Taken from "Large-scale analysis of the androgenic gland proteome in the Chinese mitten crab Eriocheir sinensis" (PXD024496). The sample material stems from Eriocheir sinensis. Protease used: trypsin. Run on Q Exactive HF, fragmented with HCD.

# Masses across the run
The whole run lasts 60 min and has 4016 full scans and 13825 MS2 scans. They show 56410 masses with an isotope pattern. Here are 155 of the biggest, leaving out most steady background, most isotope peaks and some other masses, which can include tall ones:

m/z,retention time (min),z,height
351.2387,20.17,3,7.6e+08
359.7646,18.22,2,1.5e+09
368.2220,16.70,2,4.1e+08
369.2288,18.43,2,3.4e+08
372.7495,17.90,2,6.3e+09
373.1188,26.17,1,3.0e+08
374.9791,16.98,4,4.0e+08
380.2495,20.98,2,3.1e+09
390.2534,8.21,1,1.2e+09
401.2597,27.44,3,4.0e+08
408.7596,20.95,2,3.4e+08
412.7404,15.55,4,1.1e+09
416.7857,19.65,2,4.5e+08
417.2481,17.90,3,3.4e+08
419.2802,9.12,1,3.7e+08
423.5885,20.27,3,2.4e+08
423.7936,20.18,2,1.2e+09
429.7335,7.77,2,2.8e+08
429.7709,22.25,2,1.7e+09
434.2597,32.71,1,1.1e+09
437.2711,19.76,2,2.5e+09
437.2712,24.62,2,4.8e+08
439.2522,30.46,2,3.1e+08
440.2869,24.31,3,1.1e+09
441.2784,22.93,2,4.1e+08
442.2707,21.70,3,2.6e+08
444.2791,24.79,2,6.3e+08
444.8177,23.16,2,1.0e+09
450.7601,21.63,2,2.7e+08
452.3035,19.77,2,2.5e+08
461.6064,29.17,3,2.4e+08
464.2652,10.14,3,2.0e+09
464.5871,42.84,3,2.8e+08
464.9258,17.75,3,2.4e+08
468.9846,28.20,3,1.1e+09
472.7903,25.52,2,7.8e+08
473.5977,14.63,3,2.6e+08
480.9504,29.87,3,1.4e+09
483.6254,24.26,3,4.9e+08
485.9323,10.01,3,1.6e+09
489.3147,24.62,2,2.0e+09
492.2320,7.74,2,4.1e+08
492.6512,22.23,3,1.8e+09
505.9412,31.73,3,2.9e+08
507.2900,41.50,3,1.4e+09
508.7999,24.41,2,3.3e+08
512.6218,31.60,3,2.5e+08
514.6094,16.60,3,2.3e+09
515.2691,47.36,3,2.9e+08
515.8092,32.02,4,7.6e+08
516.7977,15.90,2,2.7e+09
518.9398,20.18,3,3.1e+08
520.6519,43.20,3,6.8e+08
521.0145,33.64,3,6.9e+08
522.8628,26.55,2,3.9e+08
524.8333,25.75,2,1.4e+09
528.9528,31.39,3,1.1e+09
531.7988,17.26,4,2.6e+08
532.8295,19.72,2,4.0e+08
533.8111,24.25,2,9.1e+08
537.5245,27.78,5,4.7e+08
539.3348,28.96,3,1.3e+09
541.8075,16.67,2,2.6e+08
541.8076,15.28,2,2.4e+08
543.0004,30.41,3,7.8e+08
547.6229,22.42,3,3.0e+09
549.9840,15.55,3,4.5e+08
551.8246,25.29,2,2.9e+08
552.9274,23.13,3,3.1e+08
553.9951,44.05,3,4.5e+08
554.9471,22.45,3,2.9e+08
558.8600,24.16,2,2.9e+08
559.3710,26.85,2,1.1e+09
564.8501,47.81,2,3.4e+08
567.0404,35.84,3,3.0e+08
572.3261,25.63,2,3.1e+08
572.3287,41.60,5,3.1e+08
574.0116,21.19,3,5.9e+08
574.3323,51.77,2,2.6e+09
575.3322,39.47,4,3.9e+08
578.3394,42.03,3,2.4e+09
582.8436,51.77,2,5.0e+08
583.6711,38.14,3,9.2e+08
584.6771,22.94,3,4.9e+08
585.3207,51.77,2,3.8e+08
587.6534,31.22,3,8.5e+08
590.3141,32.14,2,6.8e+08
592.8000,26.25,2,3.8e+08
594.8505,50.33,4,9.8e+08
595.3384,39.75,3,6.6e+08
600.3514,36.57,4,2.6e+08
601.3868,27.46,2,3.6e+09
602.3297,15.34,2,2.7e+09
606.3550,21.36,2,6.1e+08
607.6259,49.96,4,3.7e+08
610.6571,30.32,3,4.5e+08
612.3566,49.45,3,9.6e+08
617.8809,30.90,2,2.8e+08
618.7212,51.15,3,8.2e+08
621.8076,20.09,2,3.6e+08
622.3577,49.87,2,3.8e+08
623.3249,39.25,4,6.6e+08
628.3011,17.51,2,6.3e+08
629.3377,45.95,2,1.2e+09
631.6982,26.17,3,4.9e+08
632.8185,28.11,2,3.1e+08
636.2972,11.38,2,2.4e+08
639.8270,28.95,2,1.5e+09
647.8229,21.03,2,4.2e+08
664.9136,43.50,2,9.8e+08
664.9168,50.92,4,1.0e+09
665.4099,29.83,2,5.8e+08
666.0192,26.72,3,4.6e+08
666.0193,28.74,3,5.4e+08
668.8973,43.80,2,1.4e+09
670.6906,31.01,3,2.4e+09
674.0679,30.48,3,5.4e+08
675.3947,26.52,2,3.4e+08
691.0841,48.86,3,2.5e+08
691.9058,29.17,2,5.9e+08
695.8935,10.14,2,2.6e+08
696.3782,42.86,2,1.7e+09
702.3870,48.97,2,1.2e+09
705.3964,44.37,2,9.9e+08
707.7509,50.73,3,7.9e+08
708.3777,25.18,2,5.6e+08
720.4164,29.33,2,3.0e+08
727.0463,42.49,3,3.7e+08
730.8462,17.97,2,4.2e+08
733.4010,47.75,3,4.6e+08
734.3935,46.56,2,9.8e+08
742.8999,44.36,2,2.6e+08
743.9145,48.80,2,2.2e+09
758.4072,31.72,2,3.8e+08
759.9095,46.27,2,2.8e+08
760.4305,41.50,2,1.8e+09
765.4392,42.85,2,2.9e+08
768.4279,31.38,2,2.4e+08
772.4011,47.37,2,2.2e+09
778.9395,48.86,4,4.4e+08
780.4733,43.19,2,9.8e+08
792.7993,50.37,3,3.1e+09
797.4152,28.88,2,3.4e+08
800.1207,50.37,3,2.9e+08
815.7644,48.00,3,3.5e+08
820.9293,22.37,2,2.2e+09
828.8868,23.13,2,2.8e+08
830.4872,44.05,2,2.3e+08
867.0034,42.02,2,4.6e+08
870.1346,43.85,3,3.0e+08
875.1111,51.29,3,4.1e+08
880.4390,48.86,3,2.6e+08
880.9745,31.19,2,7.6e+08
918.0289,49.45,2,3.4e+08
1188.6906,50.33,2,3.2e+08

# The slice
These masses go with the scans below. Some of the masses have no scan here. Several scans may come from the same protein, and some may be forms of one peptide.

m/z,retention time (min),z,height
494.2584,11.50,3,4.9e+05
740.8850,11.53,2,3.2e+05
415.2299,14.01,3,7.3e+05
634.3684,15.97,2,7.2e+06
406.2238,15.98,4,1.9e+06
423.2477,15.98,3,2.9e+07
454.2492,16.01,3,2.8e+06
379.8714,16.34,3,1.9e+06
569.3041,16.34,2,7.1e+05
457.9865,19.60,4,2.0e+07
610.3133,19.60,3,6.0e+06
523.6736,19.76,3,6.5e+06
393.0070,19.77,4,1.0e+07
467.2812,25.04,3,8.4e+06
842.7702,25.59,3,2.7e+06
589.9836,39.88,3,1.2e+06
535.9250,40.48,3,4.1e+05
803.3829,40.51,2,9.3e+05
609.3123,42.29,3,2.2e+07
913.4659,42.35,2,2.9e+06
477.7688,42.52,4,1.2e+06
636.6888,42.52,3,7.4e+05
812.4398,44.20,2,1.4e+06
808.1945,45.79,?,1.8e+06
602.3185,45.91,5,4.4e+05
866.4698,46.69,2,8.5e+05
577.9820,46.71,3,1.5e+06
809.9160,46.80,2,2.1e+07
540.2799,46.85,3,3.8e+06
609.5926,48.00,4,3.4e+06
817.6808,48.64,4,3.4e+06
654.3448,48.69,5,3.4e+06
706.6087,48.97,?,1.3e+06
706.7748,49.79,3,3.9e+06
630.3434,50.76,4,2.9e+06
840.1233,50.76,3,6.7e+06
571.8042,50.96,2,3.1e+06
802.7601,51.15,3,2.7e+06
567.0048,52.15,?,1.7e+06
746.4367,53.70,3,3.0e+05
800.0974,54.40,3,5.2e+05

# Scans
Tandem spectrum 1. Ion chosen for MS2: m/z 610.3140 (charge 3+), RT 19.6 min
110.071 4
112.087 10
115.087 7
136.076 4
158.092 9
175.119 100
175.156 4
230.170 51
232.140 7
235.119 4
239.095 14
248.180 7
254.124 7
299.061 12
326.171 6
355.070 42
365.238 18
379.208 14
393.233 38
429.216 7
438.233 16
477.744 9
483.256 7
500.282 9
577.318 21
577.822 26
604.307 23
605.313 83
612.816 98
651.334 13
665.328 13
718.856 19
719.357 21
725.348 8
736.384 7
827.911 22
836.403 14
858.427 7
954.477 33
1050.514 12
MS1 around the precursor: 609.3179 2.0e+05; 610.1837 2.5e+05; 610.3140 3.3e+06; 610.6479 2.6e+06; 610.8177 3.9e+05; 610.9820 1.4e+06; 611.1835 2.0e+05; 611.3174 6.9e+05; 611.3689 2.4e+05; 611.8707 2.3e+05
Top candidate: (tmt)-YPDNRPHGYPLDR (secure, 99%)
Protein: Hemocyanin subunit 6 (K4EJG5, Eriocheir sinensis)
Explained peaks: imm(H) 110.071; imm(R-NH3) 112.087; imm(Y) 136.076; y1-NH3 158.092; y1 175.119; tag ion 230.170; int PH 235.119; int PLD 326.171; a1 365.238; b1 393.233; y7++ 429.216; b5++ 438.233; y8++ 477.744; y4-NH3 483.256; y4 500.282; a3 577.318; precursor-H2O+++ 604.307; b3 605.313; y10++ 612.816; b9++ 665.328; y12++ 718.856; b4 719.357; b12++ 827.911; b5-NH3 858.427; y8 954.477

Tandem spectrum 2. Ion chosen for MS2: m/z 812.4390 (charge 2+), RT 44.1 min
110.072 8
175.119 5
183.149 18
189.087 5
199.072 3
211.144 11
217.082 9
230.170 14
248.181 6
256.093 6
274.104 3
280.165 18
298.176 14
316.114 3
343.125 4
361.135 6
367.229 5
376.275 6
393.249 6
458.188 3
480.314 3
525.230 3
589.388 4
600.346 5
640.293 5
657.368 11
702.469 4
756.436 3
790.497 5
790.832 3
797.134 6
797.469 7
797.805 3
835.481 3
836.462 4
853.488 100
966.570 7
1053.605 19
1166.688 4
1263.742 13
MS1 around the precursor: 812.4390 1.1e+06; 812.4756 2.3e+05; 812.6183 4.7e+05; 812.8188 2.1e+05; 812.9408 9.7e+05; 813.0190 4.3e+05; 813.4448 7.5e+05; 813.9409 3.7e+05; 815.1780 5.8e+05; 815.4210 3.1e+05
Top candidate: DTGSPISIPVGPGTLGR (secure, 99%)
Protein: ATP synthase subunit beta (ATPase, A0AAF0Z413, Eriocheir sinensis)
Explained peaks: y1 175.119; int PI-CO 183.149; a2 189.087; b2-H2O 199.072; int PI 211.144; b2 217.082; b3-H2O 256.093; b3 274.104; int SPI-H2O 280.165; int SPI 298.176; b4-H2O 343.125; b4 361.135; b5 458.188; y6 600.346; b7-H2O 640.293; y7 657.368; y8 756.436; y9-H2O 835.481; y9-NH3 836.462; y9 853.488; y10 966.570; y11 1053.605; y12 1166.688; y13 1263.742

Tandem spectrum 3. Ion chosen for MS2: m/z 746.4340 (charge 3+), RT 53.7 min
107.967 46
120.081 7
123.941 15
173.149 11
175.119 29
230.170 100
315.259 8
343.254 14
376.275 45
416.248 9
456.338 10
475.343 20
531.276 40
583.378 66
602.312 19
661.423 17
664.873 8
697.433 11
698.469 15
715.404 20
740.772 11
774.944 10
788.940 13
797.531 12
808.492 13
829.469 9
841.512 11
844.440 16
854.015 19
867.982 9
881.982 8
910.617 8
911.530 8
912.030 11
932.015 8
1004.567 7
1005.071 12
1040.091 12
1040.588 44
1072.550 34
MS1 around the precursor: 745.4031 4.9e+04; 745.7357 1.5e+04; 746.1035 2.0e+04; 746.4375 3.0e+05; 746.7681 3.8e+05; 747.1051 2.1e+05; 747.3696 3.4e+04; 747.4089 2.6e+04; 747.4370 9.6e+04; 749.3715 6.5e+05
Top candidate: (tmt)-WN(deam)AIELDK(tmt)FWVK(tmt) (secure, 99%)
Protein: Hemocyanin subunit 6 (K4EJG5, Eriocheir sinensis)
Explained peaks: imm(F) 120.081; tag ion 230.170; y1 376.275; b1 416.248; y2 475.343; b2 531.276; y5++ 583.378; b3 602.312; y3 661.423; y7++ 697.433; b4 715.404; b9++ 788.940; y4 808.492; b5 844.440; y10++ 854.015; b10++ 881.982; y11++ 911.530; y11++ M+1 912.030; b7 1072.550

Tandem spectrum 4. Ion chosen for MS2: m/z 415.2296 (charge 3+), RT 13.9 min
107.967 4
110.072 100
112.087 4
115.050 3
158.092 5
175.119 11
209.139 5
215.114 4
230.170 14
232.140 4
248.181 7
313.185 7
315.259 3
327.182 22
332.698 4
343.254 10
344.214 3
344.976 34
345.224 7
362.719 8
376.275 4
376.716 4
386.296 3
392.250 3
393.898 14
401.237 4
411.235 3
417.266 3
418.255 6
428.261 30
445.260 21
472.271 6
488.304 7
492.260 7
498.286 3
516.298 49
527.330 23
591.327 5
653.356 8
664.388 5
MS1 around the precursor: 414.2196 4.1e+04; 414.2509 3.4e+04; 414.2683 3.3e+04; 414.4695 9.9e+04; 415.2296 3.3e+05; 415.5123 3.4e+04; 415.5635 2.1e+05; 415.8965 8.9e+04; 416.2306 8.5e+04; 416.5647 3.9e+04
Top candidate: (tmt)-NTAHVM(ox)LGR (secure, 99%)
Protein: Hemocyanin subunit 6 (K4EJG5, Eriocheir sinensis)
Explained peaks: imm(H) 110.072; imm(R-NH3) 112.087; y1-NH3 158.092; y1 175.119; y2-NH3 215.114; tag ion 230.170; y2 232.140; b4++ 327.182; b1 344.214; y3 345.224; b5++ 376.716; precursor-CH4SO+++ 393.898; a2 417.266; y4-CH4SO 428.261; b2 445.260; a3 488.304; y4 492.260; b3-H2O 498.286; b3 516.298; y5-CH4SO 527.330; y5 591.327; b4 653.356; y6-CH4SO 664.388

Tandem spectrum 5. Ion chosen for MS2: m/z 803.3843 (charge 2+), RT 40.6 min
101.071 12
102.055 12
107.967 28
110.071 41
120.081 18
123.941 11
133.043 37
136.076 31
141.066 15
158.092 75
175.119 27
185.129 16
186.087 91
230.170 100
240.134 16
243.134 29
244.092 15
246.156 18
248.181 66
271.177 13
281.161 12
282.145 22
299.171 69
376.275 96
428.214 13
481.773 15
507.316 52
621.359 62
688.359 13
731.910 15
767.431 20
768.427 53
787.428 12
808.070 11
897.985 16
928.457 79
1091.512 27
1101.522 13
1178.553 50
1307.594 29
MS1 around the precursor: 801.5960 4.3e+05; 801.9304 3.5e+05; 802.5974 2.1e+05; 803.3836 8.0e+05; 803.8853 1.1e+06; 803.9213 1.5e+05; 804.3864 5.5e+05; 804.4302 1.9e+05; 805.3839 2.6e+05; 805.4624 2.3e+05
Top candidate: NALESYC(cam)FNMK(tmt) (secure, 99%)
Protein: Heat shock 70 kDa protein cognate 4 (HSP70, B5AMI7, Eriocheir sinensis)
Explained peaks: imm(E) 102.055; imm(F) 120.081; imm(C(cam)) 133.043; imm(Y) 136.076; a2 158.092; int AL 185.129; b2 186.087; tag ion 230.170; int LE 243.134; a3 271.177; b3-H2O 281.161; b3-NH3 282.145; b3 299.171; y1 376.275; b4 428.214; y2 507.316; y3 621.359; y4 768.427; y5 928.457; y6 1091.512; y7 1178.553; y8 1307.594

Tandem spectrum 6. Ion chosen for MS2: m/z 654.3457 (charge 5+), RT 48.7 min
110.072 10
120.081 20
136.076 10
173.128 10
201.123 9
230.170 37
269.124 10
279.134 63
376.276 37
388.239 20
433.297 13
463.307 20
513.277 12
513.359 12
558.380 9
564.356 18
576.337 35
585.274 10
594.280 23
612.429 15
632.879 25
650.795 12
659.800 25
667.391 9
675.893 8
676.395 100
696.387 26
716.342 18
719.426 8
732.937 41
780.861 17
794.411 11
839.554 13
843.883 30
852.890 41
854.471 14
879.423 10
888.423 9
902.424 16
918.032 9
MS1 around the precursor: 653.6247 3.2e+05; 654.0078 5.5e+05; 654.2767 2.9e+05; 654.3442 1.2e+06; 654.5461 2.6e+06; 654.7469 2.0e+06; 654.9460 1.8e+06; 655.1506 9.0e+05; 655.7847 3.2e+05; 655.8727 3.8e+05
Top candidate: (tmt)-EGNDLYHEMIESGVISLK(tmt)DDTSK(tmt) (secure, 99%)
Protein: ATP synthase subunit beta (ATPase, A0AAF0Z413, Eriocheir sinensis)
Explained peaks: imm(H) 110.072; imm(Y) 136.076; int IS-CO 173.128; int IS 201.123; tag ion 230.170; y1 376.276; a2 388.239; y2 463.307; int SLK(tmt) 558.380; y3 564.356; y6++ 576.337; b8-H2O++ 585.274; b8++ 594.280; y7++ 632.879; b9-H2O++ 650.795; b9++ 659.800; y8-H2O++ 667.391; y8++ 676.395; b10++ 716.342; y9++ 732.937; b11++ 780.861; y5 794.411; b13-H2O++ 843.883; b13++ 852.890; b14++ 902.424

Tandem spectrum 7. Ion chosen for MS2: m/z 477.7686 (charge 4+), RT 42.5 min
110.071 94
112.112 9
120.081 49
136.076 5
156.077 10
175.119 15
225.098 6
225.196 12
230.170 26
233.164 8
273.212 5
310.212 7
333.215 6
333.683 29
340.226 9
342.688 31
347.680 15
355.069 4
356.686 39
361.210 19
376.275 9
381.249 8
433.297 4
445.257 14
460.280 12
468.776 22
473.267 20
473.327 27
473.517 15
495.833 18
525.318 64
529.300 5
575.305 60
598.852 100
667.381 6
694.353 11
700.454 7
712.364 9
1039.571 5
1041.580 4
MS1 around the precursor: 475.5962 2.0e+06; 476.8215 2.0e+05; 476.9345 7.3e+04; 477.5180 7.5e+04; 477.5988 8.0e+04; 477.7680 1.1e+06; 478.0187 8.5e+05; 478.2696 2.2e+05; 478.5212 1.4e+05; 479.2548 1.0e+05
Top candidate: (tmt)-MVN(deam)HFLQEFK(tmt)R (secure, 99%)
Protein: Heat shock 70 kDa protein cognate 4 (HSP70, B5AMI7, Eriocheir sinensis)
Explained peaks: imm(H) 110.071; imm(F) 120.081; y1 175.119; tag ion 230.170; a1 333.215; y3++ 340.226; b4-H2O++ 347.680; b4++ 356.686; b1 361.210; y8+++ 445.257; b2 460.280; y5++ 468.776; precursor-H2O++++ 473.267; precursor-NH3++++ 473.517; y6++ 525.318; b3 575.305; y7++ 598.852; y8++ 667.381; b4-H2O 694.353; b4 712.364

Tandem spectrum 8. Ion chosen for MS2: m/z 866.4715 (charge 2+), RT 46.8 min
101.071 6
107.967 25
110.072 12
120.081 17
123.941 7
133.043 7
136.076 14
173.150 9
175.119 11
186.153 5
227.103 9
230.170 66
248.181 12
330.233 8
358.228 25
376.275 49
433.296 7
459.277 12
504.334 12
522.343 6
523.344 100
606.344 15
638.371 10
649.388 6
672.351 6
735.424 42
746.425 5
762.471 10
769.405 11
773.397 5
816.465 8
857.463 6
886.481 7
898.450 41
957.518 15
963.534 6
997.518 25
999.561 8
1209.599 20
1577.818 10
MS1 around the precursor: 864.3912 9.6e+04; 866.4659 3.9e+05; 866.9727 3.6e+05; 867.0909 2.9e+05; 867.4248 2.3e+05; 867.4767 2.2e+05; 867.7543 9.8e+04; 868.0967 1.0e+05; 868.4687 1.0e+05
Top candidate: (tmt)-QTFYEVPN(deam)FK(tmt) (secure, 99%)
Protein: Cryptocyanin (A0A0A6ZD98, Eriocheir sinensis)
Explained peaks: imm(Q) 101.071; imm(F) 120.081; imm(Y) 136.076; tag ion 230.170; a1 330.233; b1 358.228; y1 376.275; b2 459.277; y2 523.344; b3 606.344; y3 638.371; y4 735.424; b4 769.405; precursor-H2O++ 857.463; b5 898.450; y6 963.534; b6 997.518; b8 1209.599

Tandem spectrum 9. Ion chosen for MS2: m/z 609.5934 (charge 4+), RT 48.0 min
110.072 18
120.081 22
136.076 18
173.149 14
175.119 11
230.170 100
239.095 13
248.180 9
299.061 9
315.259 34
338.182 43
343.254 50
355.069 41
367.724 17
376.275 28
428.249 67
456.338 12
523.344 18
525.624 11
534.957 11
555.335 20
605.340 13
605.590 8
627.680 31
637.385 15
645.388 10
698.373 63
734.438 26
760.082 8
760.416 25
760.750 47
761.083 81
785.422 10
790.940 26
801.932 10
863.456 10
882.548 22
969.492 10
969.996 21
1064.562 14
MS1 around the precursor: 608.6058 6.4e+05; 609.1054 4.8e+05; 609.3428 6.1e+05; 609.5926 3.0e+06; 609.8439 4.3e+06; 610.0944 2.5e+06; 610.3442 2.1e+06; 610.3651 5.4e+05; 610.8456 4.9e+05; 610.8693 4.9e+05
Top candidate: (tmt)-IPDK(tmt)QTFYEVPNFK(tmt) with a sodium ion in place of a proton (+21.982 Da) (unlocalised) (probable, 90%)
Protein: Cryptocyanin (A0A0A6ZD98, Eriocheir sinensis)
Explained peaks: imm(F) 120.081; imm(Y) 136.076; tag ion 230.170; a1 315.259; b1 343.254; y4++ 367.724; y1 376.275; y2 523.344; b3 555.335; precursor-NH3++++ 605.340; precursor-NH3++++ M+1 605.590; y11+++ 627.680; y3 637.385; y4 734.438; b9++ 801.932

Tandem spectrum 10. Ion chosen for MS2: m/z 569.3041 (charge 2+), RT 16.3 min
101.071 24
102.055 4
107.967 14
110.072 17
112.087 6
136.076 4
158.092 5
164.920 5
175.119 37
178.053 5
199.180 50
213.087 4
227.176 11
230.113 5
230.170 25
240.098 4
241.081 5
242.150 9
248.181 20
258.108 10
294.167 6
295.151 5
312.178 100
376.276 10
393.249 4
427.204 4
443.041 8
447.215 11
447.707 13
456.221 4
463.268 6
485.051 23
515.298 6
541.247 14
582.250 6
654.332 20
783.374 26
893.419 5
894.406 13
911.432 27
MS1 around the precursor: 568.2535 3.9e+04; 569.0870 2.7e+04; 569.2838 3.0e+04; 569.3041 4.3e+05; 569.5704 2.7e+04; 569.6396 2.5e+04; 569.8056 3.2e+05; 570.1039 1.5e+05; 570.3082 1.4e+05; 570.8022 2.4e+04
Top candidate: LLQELNDHR (secure, 99%)
Protein: Hemocyanin subunit 6 (K4EJG5, Eriocheir sinensis)
Explained peaks: imm(Q) 101.071; imm(E) 102.055; imm(H) 110.072; imm(R-NH3) 112.087; y1-NH3 158.092; y1 175.119; a2 199.180; b2 227.176; int QE-CO 230.113; int QE-H2O 240.098; int LQ 242.150; int QE 258.108; y2-H2O 294.167; y2-NH3 295.151; y2 312.178; y3 427.204; y7-H2O++ 447.215; y7-NH3++ 447.707; y7++ 456.221; y4 541.247; y5 654.332; y6 783.374; y7-H2O 893.419; y7-NH3 894.406; y7 911.432

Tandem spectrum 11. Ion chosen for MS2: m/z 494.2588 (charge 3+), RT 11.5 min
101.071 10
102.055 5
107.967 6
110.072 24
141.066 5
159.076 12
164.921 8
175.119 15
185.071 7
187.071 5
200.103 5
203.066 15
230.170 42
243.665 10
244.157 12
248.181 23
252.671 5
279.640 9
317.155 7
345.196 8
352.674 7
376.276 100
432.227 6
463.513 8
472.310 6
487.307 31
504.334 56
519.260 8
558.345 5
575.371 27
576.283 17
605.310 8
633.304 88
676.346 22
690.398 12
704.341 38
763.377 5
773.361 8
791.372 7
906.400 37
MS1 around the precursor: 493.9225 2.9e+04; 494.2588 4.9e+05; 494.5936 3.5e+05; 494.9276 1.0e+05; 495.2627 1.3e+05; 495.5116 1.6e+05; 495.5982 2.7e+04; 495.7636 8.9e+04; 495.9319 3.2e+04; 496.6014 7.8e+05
Top candidate: (tmt)-DSSGGASDAQK(tmt) (secure, 99%)
Protein: Hemocyanin subunit 6 (K4EJG5, Eriocheir sinensis)
Explained peaks: imm(Q) 101.071; int AS-H2O 141.066; int AS 159.076; int DA 187.071; int AQ 200.103; int SD 203.066; tag ion 230.170; y2-NH3++ 244.157; y2++ 252.671; b1 345.196; y1 376.276; b2 432.227; y2-NH3 487.307; y2 504.334; b3 519.260; y3-NH3 558.345; y3 575.371; b4 576.283; a5 605.310; b5 633.304; a6 676.346; y4 690.398; b6 704.341; a7 763.377; b7-H2O 773.361; b7 791.372; b8 906.400

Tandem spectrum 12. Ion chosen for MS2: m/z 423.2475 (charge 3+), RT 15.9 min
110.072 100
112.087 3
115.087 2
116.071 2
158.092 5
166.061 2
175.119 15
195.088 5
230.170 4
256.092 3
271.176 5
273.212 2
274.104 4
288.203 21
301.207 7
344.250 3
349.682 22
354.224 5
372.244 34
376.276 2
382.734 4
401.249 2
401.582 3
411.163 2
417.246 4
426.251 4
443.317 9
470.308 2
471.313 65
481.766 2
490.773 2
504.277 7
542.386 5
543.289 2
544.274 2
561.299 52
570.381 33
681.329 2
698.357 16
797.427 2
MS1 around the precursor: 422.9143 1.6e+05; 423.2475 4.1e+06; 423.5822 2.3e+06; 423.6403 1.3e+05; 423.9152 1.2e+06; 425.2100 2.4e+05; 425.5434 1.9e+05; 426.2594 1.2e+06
Top candidate: (tmt)-AAVVHGSELR (secure, 99%)
Protein: Sodium/potassium-transporting ATPase subunit alpha (R4VGQ9, Eriocheir sinensis)
Explained peaks: imm(H) 110.072; imm(R-NH3) 112.087; y1-NH3 158.092; y1 175.119; int HG 195.088; tag ion 230.170; int GSE-H2O 256.092; y2-NH3 271.176; a1 273.212; int GSE 274.104; y2 288.203; b1 301.207; a2 344.250; y6++ 349.682; b5++ 354.224; b2 372.244; b6++ 382.734; int HGSE 411.163; y3 417.246; b7++ 426.251; a3 443.317; b3 471.313; b8-H2O++ 481.766; b8++ 490.773; y4 504.277; a4 542.386; y5-H2O 543.289; y5-NH3 544.274; y5 561.299; b4 570.381; y6-NH3 681.329; y6 698.357; y7 797.427

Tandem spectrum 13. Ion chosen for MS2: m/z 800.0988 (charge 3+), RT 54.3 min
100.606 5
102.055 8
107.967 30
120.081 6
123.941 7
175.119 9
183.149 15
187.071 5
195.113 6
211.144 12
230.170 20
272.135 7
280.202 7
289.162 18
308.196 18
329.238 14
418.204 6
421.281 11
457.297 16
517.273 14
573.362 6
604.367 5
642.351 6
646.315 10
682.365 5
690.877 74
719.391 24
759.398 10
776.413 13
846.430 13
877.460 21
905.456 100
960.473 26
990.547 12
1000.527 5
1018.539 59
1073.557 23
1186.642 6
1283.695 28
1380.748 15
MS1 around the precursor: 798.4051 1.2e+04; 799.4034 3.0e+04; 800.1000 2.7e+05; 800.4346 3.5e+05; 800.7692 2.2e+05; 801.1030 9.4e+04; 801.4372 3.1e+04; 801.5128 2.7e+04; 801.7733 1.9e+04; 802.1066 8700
Top candidate: (tmt)-VQFDGELPPILNSLEVENR (secure, 99%)
Protein: ATP synthase subunit beta (ATPase, A0AAF0Z413, Eriocheir sinensis)
Explained peaks: imm(E) 102.055; imm(F) 120.081; y1 175.119; int LP-CO 183.149; int GE 187.071; int PP 195.113; int LP 211.144; tag ion 230.170; y2-NH3 272.135; y2 289.162; int LPP 308.196; b1 329.238; y3 418.204; int LPPI 421.281; b2 457.297; y4 517.273; b3 604.367; y11++ 642.351; y5 646.315; y12-NH3++ 682.365; y12++ 690.877; b4 719.391; y6 759.398; b5 776.413; y7 846.430; a6 877.460; b6 905.456; y8 960.473; a7 990.547; b7-H2O 1000.527; b7 1018.539; y9 1073.557; y10 1186.642; y11 1283.695; y12 1380.748

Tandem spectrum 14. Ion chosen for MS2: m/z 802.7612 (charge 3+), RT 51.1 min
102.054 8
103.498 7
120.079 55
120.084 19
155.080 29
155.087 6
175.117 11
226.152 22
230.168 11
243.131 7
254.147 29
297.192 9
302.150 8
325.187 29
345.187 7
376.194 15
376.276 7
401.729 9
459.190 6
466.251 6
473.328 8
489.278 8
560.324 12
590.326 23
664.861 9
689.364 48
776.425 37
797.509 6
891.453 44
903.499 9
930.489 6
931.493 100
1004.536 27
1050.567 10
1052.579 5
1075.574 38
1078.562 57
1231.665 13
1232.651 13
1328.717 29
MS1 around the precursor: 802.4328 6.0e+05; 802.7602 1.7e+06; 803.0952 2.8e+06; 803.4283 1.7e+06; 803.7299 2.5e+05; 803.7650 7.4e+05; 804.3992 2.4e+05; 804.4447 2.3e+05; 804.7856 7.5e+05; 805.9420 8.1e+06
Top candidate: (tmt)-TTQELEFPGVAIDSVTLSNR (secure, 99%)
Protein: Hemocyanin subunit 6 (K4EJG5, Eriocheir sinensis)
Explained peaks: imm(E) 102.054; imm(F) 120.079; y1 175.117; int FPG 302.150; int PGVA 325.187; y3 376.194; y4 489.278; b3 560.324; y5 590.326; y13++ 664.861; b4 689.364; y7 776.425; y8 891.453; a6 903.499; b6 931.493; y9 1004.536; a7 1050.567; y10 1075.574; b7 1078.562; y12 1231.665; y13 1328.717

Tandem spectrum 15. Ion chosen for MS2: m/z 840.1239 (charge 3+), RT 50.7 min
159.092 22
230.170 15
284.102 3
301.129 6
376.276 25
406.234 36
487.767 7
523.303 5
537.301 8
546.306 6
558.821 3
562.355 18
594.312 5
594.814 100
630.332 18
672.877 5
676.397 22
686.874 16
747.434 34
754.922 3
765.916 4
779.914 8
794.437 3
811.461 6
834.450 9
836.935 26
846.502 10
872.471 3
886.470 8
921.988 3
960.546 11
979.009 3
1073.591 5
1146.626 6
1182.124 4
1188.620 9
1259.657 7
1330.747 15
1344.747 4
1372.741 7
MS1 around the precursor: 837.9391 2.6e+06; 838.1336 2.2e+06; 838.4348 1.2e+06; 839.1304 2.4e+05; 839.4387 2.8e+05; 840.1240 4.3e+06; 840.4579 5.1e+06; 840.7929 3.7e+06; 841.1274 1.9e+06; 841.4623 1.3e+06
Top candidate: (tmt)-NVRPDYVN(deam)AIWNVANWK(tmt) (secure, 99%)
Protein: Superoxide dismutase (I6VM78, Eriocheir sinensis)
Explained peaks: imm(W) 159.092; tag ion 230.170; int WN 301.129; y1 376.276; b5++ 406.234; b6++ 487.767; b7++ 537.301; y2 562.355; b8++ 594.814; b9++ 630.332; y3 676.397; b10++ 686.874; y4 747.434; b11++ 779.914; b5-NH3 794.437; b5 811.461; precursor-NH3+++ 834.450; b12++ 836.935; y5 846.502; b13++ 886.470; b14++ 921.988; y6 960.546; b15++ 979.009; b7 1073.591; y7 1146.626; b8 1188.620; b9 1259.657; y9 1330.747; a10 1344.747; b10 1372.741

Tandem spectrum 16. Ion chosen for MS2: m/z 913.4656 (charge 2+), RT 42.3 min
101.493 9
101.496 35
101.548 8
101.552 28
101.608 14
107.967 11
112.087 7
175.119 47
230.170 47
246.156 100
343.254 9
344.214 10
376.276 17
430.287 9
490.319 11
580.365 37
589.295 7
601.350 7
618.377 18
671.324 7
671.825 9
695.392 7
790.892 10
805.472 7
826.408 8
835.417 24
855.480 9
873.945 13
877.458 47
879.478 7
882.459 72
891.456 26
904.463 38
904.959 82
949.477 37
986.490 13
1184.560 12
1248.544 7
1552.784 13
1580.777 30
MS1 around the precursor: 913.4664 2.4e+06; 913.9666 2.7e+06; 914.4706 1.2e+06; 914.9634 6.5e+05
Top candidate: (tmt)-LSVNPDTGLTMAEAR and a sodium ion in place of a proton (+21.982 Da), position not fixed by the fragments (uncertain, 40%)
Protein: Sodium/potassium-transporting ATPase subunit alpha (R4VGQ9, Eriocheir sinensis), if the peptide is right
Explained peaks: imm(R-NH3) 112.087; y1 175.119; tag ion 230.170; y2 246.156; b1 343.254; b2 430.287; b6 877.458; precursor-H2O++ 904.463; precursor-NH3++ 904.959; y9 949.477; a13 1552.784; b13 1580.777

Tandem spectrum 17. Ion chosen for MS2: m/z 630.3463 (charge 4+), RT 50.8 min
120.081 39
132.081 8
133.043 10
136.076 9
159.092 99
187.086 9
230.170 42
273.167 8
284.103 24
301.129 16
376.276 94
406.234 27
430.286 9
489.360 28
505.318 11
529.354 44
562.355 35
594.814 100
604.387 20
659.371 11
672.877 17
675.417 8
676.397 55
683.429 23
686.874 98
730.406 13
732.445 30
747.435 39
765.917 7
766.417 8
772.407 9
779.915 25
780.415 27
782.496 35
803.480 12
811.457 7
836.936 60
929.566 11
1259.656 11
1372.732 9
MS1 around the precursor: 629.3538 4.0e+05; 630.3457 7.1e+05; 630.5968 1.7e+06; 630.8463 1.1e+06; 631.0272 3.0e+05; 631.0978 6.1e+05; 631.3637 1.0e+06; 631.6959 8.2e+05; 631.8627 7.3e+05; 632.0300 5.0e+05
Same neutral mass as scan 15, in a different charge state and at about the same time. The peaks in common include scan 15's b10, b10++, b11++, b12++, y1, y2, y3 and y4.
Top candidate: (tmt)-NVRPDYVN(deam)AIWNVANWK(tmt) (probable, 95%)
Protein: Superoxide dismutase (I6VM78, Eriocheir sinensis)
Explained peaks: imm(Y) 136.076; imm(W) 159.092; tag ion 230.170; y2-NH3++ 273.167; int WN 301.129; y1 376.276; b5++ 406.234; y2 562.355; b8++ 594.814; y3-NH3 659.371; y3 676.397; b10++ 686.874; y4-NH3 730.406; y4 747.435; b11++ 779.915; b11++ M+1 780.415; b5 811.457; b12++ 836.936; b9 1259.656; b10 1372.732

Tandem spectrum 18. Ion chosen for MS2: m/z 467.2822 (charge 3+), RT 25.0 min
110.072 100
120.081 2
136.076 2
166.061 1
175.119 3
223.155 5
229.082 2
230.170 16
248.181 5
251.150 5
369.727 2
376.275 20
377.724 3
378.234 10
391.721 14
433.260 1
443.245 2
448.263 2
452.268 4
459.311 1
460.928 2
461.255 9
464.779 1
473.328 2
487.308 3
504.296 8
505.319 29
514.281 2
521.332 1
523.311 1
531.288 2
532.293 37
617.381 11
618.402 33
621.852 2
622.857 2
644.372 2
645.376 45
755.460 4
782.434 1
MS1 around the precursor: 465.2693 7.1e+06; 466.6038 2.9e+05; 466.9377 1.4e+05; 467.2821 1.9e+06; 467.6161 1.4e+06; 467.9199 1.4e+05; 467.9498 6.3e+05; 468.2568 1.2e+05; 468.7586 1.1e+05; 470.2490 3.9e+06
Top candidate: (tmt)-SGSALHLEK(tmt) (secure, 99%)
Protein: Hemocyanin subunit 6 (K4EJG5, Eriocheir sinensis)
Explained peaks: imm(H) 110.072; int LH-CO 223.155; tag ion 230.170; int LH 251.150; y1 376.275; y4++ 378.234; b6++ 391.721; a3 433.260; b3-H2O 443.245; b7++ 448.263; b3 461.255; y2-H2O 487.308; a4 504.296; y2 505.319; b4-H2O 514.281; b4 532.293; a5 617.381; y3 618.402; b5 645.376; y4 755.460; b6 782.434

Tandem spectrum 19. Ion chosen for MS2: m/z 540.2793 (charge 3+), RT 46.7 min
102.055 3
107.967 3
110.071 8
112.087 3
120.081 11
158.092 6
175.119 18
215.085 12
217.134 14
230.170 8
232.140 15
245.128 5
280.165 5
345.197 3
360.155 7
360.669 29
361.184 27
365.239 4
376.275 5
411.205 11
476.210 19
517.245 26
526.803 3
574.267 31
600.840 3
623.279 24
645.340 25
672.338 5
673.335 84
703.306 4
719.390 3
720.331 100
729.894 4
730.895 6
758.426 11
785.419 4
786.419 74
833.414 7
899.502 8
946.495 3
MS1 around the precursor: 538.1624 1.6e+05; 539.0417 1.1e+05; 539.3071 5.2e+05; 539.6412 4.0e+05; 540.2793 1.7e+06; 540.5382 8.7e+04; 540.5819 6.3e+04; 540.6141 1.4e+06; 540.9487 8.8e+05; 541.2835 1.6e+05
Top candidate: (tmt)-DGN(deam)GVLIPFDEGR (secure, 98%)
Protein: Cryptocyanin (A0A0A6ZD98, Eriocheir sinensis)
Explained peaks: imm(E) 102.055; imm(R-NH3) 112.087; imm(F) 120.081; y1-NH3 158.092; y1 175.119; int PF-CO 217.134; tag ion 230.170; y2 232.140; int PF 245.128; b1 345.197; int PFD 360.155; y6++ 360.669; y3 361.184; y4 476.210; b3 517.245; b4 574.267; y5 623.279; a5 645.340; b5 673.335; y6-NH3 703.306; y6 720.331; a6 758.426; b6 786.419; y7 833.414; b7 899.502; y8 946.495

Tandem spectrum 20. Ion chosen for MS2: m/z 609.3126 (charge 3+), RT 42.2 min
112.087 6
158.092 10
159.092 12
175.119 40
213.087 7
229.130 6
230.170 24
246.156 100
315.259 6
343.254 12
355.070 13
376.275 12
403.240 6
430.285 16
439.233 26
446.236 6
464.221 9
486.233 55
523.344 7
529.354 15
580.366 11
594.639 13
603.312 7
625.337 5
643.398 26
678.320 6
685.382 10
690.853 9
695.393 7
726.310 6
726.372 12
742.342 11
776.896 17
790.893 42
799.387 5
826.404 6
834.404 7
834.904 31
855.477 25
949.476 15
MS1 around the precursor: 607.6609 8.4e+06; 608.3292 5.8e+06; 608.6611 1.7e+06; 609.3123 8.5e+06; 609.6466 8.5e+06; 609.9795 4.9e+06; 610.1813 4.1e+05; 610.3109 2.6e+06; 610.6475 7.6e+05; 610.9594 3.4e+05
Top candidate: (tmt)-LSVNPDTGLTMAEAR with a sodium ion in place of a proton (+21.982 Da); the site is not settled (probable, 90%)
Protein: Sodium/potassium-transporting ATPase subunit alpha (R4VGQ9, Eriocheir sinensis)
Explained peaks: imm(R-NH3) 112.087; y1-NH3 158.092; y1 175.119; y2-NH3 229.130; tag ion 230.170; y2 246.156; a1 315.259; b1 343.254; b2 430.285; y4 446.236; b3 529.354; precursor-H2O+++ 603.312; b4 643.398; y6 678.320; y14++ 742.342; y9 949.476

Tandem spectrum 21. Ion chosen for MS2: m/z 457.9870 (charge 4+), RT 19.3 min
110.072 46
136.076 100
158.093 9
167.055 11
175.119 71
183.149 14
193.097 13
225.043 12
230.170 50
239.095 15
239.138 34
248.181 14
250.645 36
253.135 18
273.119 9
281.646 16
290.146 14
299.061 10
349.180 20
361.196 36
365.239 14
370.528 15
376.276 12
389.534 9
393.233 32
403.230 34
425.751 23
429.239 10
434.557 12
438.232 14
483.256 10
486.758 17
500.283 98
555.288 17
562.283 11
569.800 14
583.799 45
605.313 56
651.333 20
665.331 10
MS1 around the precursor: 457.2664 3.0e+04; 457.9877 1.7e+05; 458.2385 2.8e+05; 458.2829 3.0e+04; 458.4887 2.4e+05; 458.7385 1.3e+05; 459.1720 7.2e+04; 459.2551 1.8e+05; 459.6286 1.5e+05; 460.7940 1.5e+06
The same neutral mass as scan 1, at another charge and at about the same time. Recurring here: scan 1's b1, b3, b5++, b9++, y1 and y4.
Top candidate: (tmt)-YPDNRPHGYPLDR (secure, 99%)
Protein: Hemocyanin subunit 6 (K4EJG5, Eriocheir sinensis)
Explained peaks: imm(H) 110.072; imm(Y) 136.076; y1-NH3 158.093; y1 175.119; tag ion 230.170; y4++ 250.645; y2-NH3 273.119; y2 290.146; a1 365.239; b7+++ 370.528; b8+++ 389.534; b1 393.233; y3 403.230; b5++ 438.232; y4-NH3 483.256; b6++ 486.758; y4 500.283; b7++ 555.288; b8++ 583.799; b3 605.313; b9++ 665.331

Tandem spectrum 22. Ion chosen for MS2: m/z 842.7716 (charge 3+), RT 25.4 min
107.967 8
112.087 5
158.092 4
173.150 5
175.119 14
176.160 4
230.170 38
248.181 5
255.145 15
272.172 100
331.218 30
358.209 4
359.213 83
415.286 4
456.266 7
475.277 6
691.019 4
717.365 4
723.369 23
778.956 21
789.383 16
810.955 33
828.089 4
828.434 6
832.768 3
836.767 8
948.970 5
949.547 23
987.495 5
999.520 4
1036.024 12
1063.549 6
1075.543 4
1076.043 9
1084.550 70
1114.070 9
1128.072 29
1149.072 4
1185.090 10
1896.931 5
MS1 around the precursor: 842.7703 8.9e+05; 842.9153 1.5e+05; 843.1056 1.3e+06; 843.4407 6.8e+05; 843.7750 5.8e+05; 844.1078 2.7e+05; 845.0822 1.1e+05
Top candidate: (tmt)-NGAAEVVRSVEGRGGAQSDPSPR with an M+1 precursor (outside chance, 15%); or (tmt)-N(deam)GAAEVVRSVEGRGGAQSDPSPR (outside chance, 10%)
Protein: Dopamine 2 receptor (DA2, A0A2R4RLV4, Eriocheir sinensis), if the peptide is right
Explained peaks for the first candidate: imm(R-NH3) 112.087; y1-NH3 158.092; y1 175.119; tag ion 230.170; y2-NH3 255.145; y2 272.172; precursor-NH3+++ 836.767; b20-NH3++ 1075.543; b20-NH3++ M+1 1076.043

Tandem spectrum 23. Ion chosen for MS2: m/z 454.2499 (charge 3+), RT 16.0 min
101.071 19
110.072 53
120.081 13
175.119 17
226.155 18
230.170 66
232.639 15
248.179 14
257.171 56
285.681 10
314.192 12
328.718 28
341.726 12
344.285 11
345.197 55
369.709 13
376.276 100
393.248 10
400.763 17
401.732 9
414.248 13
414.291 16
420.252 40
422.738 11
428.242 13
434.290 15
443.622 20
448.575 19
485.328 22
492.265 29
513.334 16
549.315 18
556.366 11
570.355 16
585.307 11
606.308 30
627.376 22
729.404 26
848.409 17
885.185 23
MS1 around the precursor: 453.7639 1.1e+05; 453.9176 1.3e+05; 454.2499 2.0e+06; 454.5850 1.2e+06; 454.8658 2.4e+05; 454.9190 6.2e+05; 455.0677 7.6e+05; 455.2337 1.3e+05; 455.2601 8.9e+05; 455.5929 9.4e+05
Top candidate: (tmt)-N(deam)FNQGGHK(tmt) (secure, 99%)
Protein: Voltage-dependent anion-selective channel (D9IG67, Eriocheir sinensis)
Explained peaks: imm(Q) 101.071; imm(H) 110.072; imm(F) 120.081; tag ion 230.170; y2++ 257.171; y3++ 285.681; y4++ 314.192; b1 345.197; y5-NH3++ 369.709; y1 376.276; precursor-NH3+++ 448.575; b2 492.265; y2 513.334; y3 570.355; b3 606.308; y4 627.376; b6 848.409

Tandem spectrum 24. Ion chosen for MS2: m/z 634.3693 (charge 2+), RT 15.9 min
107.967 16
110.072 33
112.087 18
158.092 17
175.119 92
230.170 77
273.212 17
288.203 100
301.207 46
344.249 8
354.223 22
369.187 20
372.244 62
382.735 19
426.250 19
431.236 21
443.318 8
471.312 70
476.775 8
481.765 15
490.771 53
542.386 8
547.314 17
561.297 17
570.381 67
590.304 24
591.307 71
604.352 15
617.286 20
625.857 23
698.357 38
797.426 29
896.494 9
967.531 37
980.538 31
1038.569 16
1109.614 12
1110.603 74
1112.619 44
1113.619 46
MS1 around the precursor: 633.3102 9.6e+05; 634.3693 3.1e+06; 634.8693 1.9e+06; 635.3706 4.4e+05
The same neutral mass as scan 12, at another charge and at about the same time. Shared peaks include scan 12's b6++, b7++, b8++, y1, y2, y5, y6 and y7.
Top candidate: (tmt)-AAVVHGSELR (secure, 99%)
Protein: Sodium/potassium-transporting ATPase subunit alpha (R4VGQ9, Eriocheir sinensis)
Explained peaks: imm(H) 110.072; imm(R-NH3) 112.087; y1-NH3 158.092; y1 175.119; tag ion 230.170; a1 273.212; y2 288.203; b1 301.207; a2 344.249; b5++ 354.223; b2 372.244; b6++ 382.735; b7++ 426.250; a3 443.318; b3 471.312; b8-H2O++ 481.765; b8++ 490.771; a4 542.386; b9++ 547.314; y5 561.297; b4 570.381; precursor-NH3++ 625.857; y6 698.357; y7 797.426; y8 896.494; y9 967.531; b8 980.538

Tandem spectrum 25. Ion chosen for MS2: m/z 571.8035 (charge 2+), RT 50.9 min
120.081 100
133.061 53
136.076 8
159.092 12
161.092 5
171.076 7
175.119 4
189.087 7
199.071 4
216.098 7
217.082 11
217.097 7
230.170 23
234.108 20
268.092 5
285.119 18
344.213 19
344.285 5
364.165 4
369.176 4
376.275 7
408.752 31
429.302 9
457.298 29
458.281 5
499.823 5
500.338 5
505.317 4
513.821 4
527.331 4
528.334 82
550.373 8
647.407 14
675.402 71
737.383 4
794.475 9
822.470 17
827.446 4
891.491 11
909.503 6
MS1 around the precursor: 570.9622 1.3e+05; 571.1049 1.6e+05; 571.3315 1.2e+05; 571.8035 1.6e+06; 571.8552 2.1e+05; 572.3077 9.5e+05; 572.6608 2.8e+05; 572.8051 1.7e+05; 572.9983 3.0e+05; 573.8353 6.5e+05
Top candidate: (tmt)-NLAFFSTN (secure, 99%)
Protein: Sodium/potassium-transporting ATPase subunit alpha (R4VGQ9, Eriocheir sinensis)
Explained peaks: imm(F) 120.081; y1 133.061; int ST-CO 161.092; int ST-H2O 171.076; int ST 189.087; y2-H2O 216.098; y2-NH3 217.082; tag ion 230.170; y2 234.108; b1 344.213; a2 429.302; b2 457.298; a3 500.338; b3 528.334; a4 647.407; b4 675.402; a5 794.475; b5 822.470; b6-H2O 891.491; b6 909.503

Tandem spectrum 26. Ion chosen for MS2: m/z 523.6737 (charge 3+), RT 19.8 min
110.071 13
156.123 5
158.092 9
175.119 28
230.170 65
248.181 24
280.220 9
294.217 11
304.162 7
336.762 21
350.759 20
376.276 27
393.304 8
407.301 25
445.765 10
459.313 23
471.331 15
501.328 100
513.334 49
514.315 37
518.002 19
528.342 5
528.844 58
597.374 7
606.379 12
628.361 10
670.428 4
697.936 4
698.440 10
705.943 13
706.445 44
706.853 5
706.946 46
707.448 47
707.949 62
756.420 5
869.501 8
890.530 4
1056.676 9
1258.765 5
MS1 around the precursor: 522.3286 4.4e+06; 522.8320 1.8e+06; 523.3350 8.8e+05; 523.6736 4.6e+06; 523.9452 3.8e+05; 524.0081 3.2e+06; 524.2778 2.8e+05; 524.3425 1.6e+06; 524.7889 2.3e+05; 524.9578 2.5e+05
Top candidate: (tmt)-K(tmt)ILQDHK(tmt) (secure, 99%)
Protein: ATP synthase subunit beta (ATPase, A0AAF0Z413, Eriocheir sinensis)
Explained peaks: imm(H) 110.071; tag ion 230.170; b1++ 294.217; b2++ 350.759; y1 376.276; b3++ 407.301; b4++ 471.331; y2 513.334; precursor-NH3+++ 518.002; b5++ 528.844; b6++ 597.374; y3 628.361; y4 756.420; y5 869.501; b5 1056.676

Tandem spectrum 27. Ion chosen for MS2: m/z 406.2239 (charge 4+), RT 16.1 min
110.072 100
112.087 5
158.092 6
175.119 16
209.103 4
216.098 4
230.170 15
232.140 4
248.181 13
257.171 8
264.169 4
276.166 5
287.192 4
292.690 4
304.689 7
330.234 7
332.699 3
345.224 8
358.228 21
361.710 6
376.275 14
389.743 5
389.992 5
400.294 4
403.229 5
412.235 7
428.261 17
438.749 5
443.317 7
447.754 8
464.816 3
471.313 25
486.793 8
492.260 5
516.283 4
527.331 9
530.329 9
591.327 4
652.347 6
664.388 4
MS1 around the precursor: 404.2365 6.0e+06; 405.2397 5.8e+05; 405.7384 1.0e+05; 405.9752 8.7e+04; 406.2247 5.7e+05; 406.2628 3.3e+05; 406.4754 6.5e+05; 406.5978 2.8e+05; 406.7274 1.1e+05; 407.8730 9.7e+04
Relative to scan 4, the neutral mass is about 378.20 Da heavier. Recurring here: that scan's y1, y2, y3, y4 and y5. Moved by the same mass, divided by the ion's charge: that scan's b4++ to 516.283 (b8++ here).
Top candidate: (tmt)-GALHNTAHVM(ox)LGR (secure, 99%)
Protein: Hemocyanin subunit 6 (K4EJG5, Eriocheir sinensis)
Explained peaks: imm(H) 110.072; imm(R-NH3) 112.087; y1-NH3 158.092; y1 175.119; int AH 209.103; int NT 216.098; tag ion 230.170; y2 232.140; b1 287.192; b4++ 304.689; a2 330.234; y3 345.224; b2 358.228; b5++ 361.710; b6-H2O++ 403.229; b6++ 412.235; y4-CH4SO 428.261; b7-H2O++ 438.749; a3 443.317; b7++ 447.754; b3 471.313; y4 492.260; b8++ 516.283; y5-CH4SO 527.331; y5 591.327; y6-CH4SO 664.388

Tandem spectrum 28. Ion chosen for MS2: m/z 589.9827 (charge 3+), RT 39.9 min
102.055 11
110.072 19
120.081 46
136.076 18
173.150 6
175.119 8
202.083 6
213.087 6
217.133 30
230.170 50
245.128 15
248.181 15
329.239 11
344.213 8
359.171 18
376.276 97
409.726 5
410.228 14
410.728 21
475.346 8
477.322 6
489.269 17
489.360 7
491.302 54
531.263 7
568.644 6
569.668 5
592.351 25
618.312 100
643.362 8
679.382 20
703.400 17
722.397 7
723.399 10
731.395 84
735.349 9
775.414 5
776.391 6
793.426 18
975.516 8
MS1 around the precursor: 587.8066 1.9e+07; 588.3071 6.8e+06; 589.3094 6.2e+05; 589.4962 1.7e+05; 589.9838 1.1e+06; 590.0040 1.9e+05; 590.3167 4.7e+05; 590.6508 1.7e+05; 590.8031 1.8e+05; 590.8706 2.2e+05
Top candidate: (tmt)-VC(cam)EIPFNSTN(deam)K(tmt) (secure, 99%)
Protein: Sodium/potassium-transporting ATPase subunit alpha (R4VGQ9, Eriocheir sinensis)
Explained peaks: imm(E) 102.055; imm(F) 120.081; int NS 202.083; int PF-CO 217.133; tag ion 230.170; int PF 245.128; b1 329.239; int PFN 359.171; y1 376.276; b2 489.269; y2 491.302; y3 592.351; b3 618.312; y4 679.382; a4 703.400; b4 731.395; y5-H2O 775.414; y5-NH3 776.391; y5 793.426; b6 975.516

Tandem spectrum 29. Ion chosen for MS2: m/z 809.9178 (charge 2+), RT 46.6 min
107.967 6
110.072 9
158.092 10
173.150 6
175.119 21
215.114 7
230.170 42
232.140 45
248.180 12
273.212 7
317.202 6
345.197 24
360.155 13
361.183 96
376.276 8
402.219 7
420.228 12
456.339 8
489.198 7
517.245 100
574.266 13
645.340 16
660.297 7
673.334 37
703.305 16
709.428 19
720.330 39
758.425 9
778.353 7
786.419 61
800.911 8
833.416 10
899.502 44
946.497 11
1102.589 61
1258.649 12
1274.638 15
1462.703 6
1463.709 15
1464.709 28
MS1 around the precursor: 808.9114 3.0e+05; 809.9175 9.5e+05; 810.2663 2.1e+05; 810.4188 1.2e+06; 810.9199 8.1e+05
Same neutral mass as scan 19, in a different charge state and at about the same time. Recurring here: that scan's b6, b7, y1, y2, y3, y6, y7 and y8.
Top candidate: (tmt)-DGN(deam)GVLIPFDEGR (secure, 99%)
Protein: Cryptocyanin (A0A0A6ZD98, Eriocheir sinensis)
Explained peaks: y1-NH3 158.092; y1 175.119; y2-NH3 215.114; tag ion 230.170; y2 232.140; a1 317.202; b1 345.197; int PFD 360.155; y3 361.183; b2 402.219; int PFDE 489.198; b3 517.245; b4 574.266; a5 645.340; b5 673.334; y6-NH3 703.305; y6 720.330; a6 758.425; b6 786.419; precursor-H2O++ 800.911; y7 833.416; b7 899.502; y8 946.497; y10 1102.589; b10 1258.649; y12 1274.638

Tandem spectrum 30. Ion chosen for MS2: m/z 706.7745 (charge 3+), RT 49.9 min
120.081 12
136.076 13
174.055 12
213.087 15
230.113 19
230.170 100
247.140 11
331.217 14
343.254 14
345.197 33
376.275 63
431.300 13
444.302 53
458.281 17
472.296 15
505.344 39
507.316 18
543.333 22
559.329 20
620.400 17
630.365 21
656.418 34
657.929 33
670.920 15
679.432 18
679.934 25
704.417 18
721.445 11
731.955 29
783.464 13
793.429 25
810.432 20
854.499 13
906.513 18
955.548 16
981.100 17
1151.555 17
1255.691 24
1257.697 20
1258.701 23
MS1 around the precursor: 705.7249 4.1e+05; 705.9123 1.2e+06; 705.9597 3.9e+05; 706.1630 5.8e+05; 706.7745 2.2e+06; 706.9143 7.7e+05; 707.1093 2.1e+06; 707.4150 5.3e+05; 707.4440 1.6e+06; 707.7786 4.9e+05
Top candidate: (tmt)-IEAIPQIDK(tmt)YLK(tmt) (secure, 99%)
Protein: Glutathione S-transferase class-mu 26 kDa isozyme (P08515, Schistosoma japonicum)
Explained peaks: imm(Y) 136.076; tag ion 230.170; b1 343.254; y1 376.275; a2 444.302; b2 472.296; y4++ 505.344; b3 543.333; b4 656.418; y8++ 731.955

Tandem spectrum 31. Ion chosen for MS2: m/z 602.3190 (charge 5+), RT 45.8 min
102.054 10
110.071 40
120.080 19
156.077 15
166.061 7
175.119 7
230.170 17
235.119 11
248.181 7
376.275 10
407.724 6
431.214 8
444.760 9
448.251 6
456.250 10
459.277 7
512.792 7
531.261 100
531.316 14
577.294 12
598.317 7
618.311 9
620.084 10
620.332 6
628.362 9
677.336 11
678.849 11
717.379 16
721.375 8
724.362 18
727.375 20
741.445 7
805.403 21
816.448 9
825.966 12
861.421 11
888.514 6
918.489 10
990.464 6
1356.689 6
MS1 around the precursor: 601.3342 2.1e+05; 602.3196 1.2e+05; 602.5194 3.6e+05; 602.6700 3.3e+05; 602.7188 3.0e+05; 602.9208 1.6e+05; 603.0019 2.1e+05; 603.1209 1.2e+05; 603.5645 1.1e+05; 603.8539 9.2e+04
Top candidate: (tmt)-Q(deam)GDPHGK(tmt)FDLPPGVLEHFETATR (probable, 85%)
Protein: Hemocyanin subunit 6 (K4EJG5, Eriocheir sinensis)
Explained peaks: imm(E) 102.054; imm(H) 110.071; imm(F) 120.080; y1 175.119; tag ion 230.170; int PH 235.119; y7++ 431.214; y4 448.251; b3 531.261; y5 577.294; y12++ 678.849; b9++ 721.375; y6 724.362; y13++ 727.375; y7 861.421; y8 990.464; y12 1356.689

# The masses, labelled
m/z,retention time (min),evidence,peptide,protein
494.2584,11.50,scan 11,(tmt)-DSSGGASDAQK(tmt),Hemocyanin subunit 6 (K4EJG5)
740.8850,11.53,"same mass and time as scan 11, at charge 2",(tmt)-DSSGGASDAQK(tmt),Hemocyanin subunit 6 (K4EJG5)
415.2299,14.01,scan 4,(tmt)-NTAHVM(ox)LGR,Hemocyanin subunit 6 (K4EJG5)
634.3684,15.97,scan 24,(tmt)-AAVVHGSELR,Sodium/potassium-transporting ATPase subunit alpha (R4VGQ9)
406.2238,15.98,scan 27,(tmt)-GALHNTAHVM(ox)LGR,Hemocyanin subunit 6 (K4EJG5)
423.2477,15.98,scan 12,(tmt)-AAVVHGSELR,Sodium/potassium-transporting ATPase subunit alpha (R4VGQ9)
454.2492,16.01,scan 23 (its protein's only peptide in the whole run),(tmt)-N(deam)FNQGGHK(tmt),Voltage-dependent anion-selective channel (D9IG67) (rests on one peptide)
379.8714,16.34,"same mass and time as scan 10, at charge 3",LLQELNDHR,Hemocyanin subunit 6 (K4EJG5)
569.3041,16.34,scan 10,LLQELNDHR,Hemocyanin subunit 6 (K4EJG5)
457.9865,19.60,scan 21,(tmt)-YPDNRPHGYPLDR,Hemocyanin subunit 6 (K4EJG5)
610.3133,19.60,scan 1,(tmt)-YPDNRPHGYPLDR,Hemocyanin subunit 6 (K4EJG5)
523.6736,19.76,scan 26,(tmt)-K(tmt)ILQDHK(tmt),ATPase
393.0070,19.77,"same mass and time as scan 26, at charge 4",(tmt)-K(tmt)ILQDHK(tmt),ATPase
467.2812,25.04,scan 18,(tmt)-SGSALHLEK(tmt),Hemocyanin subunit 6 (K4EJG5)
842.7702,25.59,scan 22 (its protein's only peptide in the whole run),(tmt)-NGAAEVVRSVEGRGGAQSDPSPR with an M+1 precursor (only a guess),"DA2, if the peptide is right (rests on one peptide)"
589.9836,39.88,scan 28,(tmt)-VC(cam)EIPFNSTN(deam)K(tmt),Sodium/potassium-transporting ATPase subunit alpha (R4VGQ9)
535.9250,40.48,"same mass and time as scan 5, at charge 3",NALESYC(cam)FNMK(tmt),HSP70
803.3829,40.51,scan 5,NALESYC(cam)FNMK(tmt),HSP70
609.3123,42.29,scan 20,(tmt)-LSVNPDTGLTMAEAR with a sodium ion in place of a proton (+21.982 Da); the site is not settled,Sodium/potassium-transporting ATPase subunit alpha (R4VGQ9)
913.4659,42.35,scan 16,(tmt)-LSVNPDTGLTMAEAR with a sodium ion in place of a proton (+21.982 Da); the site is not settled (only a guess),"Sodium/potassium-transporting ATPase subunit alpha (R4VGQ9), if the peptide is right"
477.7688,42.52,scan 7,(tmt)-MVN(deam)HFLQEFK(tmt)R,HSP70
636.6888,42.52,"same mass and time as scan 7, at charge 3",(tmt)-MVN(deam)HFLQEFK(tmt)R,HSP70
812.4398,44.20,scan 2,DTGSPISIPVGPGTLGR,ATPase
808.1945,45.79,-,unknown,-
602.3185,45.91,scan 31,(tmt)-Q(deam)GDPHGK(tmt)FDLPPGVLEHFETATR,Hemocyanin subunit 6 (K4EJG5)
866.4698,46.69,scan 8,(tmt)-QTFYEVPN(deam)FK(tmt),Cryptocyanin (A0A0A6ZD98)
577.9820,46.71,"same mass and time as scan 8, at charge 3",(tmt)-QTFYEVPN(deam)FK(tmt),Cryptocyanin (A0A0A6ZD98)
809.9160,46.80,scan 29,(tmt)-DGN(deam)GVLIPFDEGR,Cryptocyanin (A0A0A6ZD98)
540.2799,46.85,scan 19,(tmt)-DGN(deam)GVLIPFDEGR,Cryptocyanin (A0A0A6ZD98)
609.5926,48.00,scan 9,(tmt)-IPDK(tmt)QTFYEVPNFK(tmt) with a sodium ion in place of a proton (+21.982 Da) (unlocalised),Cryptocyanin (A0A0A6ZD98)
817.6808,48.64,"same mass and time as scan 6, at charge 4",(tmt)-EGNDLYHEMIESGVISLK(tmt)DDTSK(tmt),ATPase
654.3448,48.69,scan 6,(tmt)-EGNDLYHEMIESGVISLK(tmt)DDTSK(tmt),ATPase
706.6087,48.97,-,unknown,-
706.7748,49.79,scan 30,(tmt)-IEAIPQIDK(tmt)YLK(tmt),Glutathione S-transferase class-mu 26 kDa isozyme (P08515)
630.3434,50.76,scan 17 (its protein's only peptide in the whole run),(tmt)-NVRPDYVN(deam)AIWNVANWK(tmt),Superoxide dismutase (I6VM78) (rests on one peptide)
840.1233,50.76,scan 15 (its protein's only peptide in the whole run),(tmt)-NVRPDYVN(deam)AIWNVANWK(tmt),Superoxide dismutase (I6VM78) (rests on one peptide)
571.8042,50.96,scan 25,(tmt)-NLAFFSTN,Sodium/potassium-transporting ATPase subunit alpha (R4VGQ9)
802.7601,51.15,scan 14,(tmt)-TTQELEFPGVAIDSVTLSNR,Hemocyanin subunit 6 (K4EJG5)
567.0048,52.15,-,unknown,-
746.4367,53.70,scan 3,(tmt)-WN(deam)AIELDK(tmt)FWVK(tmt),Hemocyanin subunit 6 (K4EJG5)
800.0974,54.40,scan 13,(tmt)-VQFDGELPPILNSLEVENR,ATPase

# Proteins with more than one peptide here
- Scans 1, 3, 4, 10, 11, 14, 18, 21, 27 and 31: 9 peptides of Hemocyanin subunit 6 (K4EJG5, Eriocheir sinensis). These scans cover residues 36-46, 90-98, 376-411, 437-456, 535-546, 584-592 and 649-661 of its 688 residues.
- Scans 2, 6, 13 and 26: 4 peptides of ATP synthase subunit beta (ATPase, A0AAF0Z413, Eriocheir sinensis). These scans cover residues 70-88, 124-140, 239-261 and 423-429 of its 525 residues.
- Scans 5 and 7: 2 peptides of Heat shock 70 kDa protein cognate 4 (HSP70, B5AMI7, Eriocheir sinensis). These scans cover residues 237-247 and 540-550 of its 650 residues.
- Scans 8, 9, 19 and 29: 3 peptides of Cryptocyanin (A0A0A6ZD98, Eriocheir sinensis). These scans cover residues 513-525 and 647-660 of its 678 residues.
- Scans 12, 20, 24, 25 and 28: 4 peptides of Sodium/potassium-transporting ATPase subunit alpha (R4VGQ9, Eriocheir sinensis). These scans cover residues 69-83, 255-262, 491-501 and 676-685 of its 1037 residues. Scan 16 may belong here too.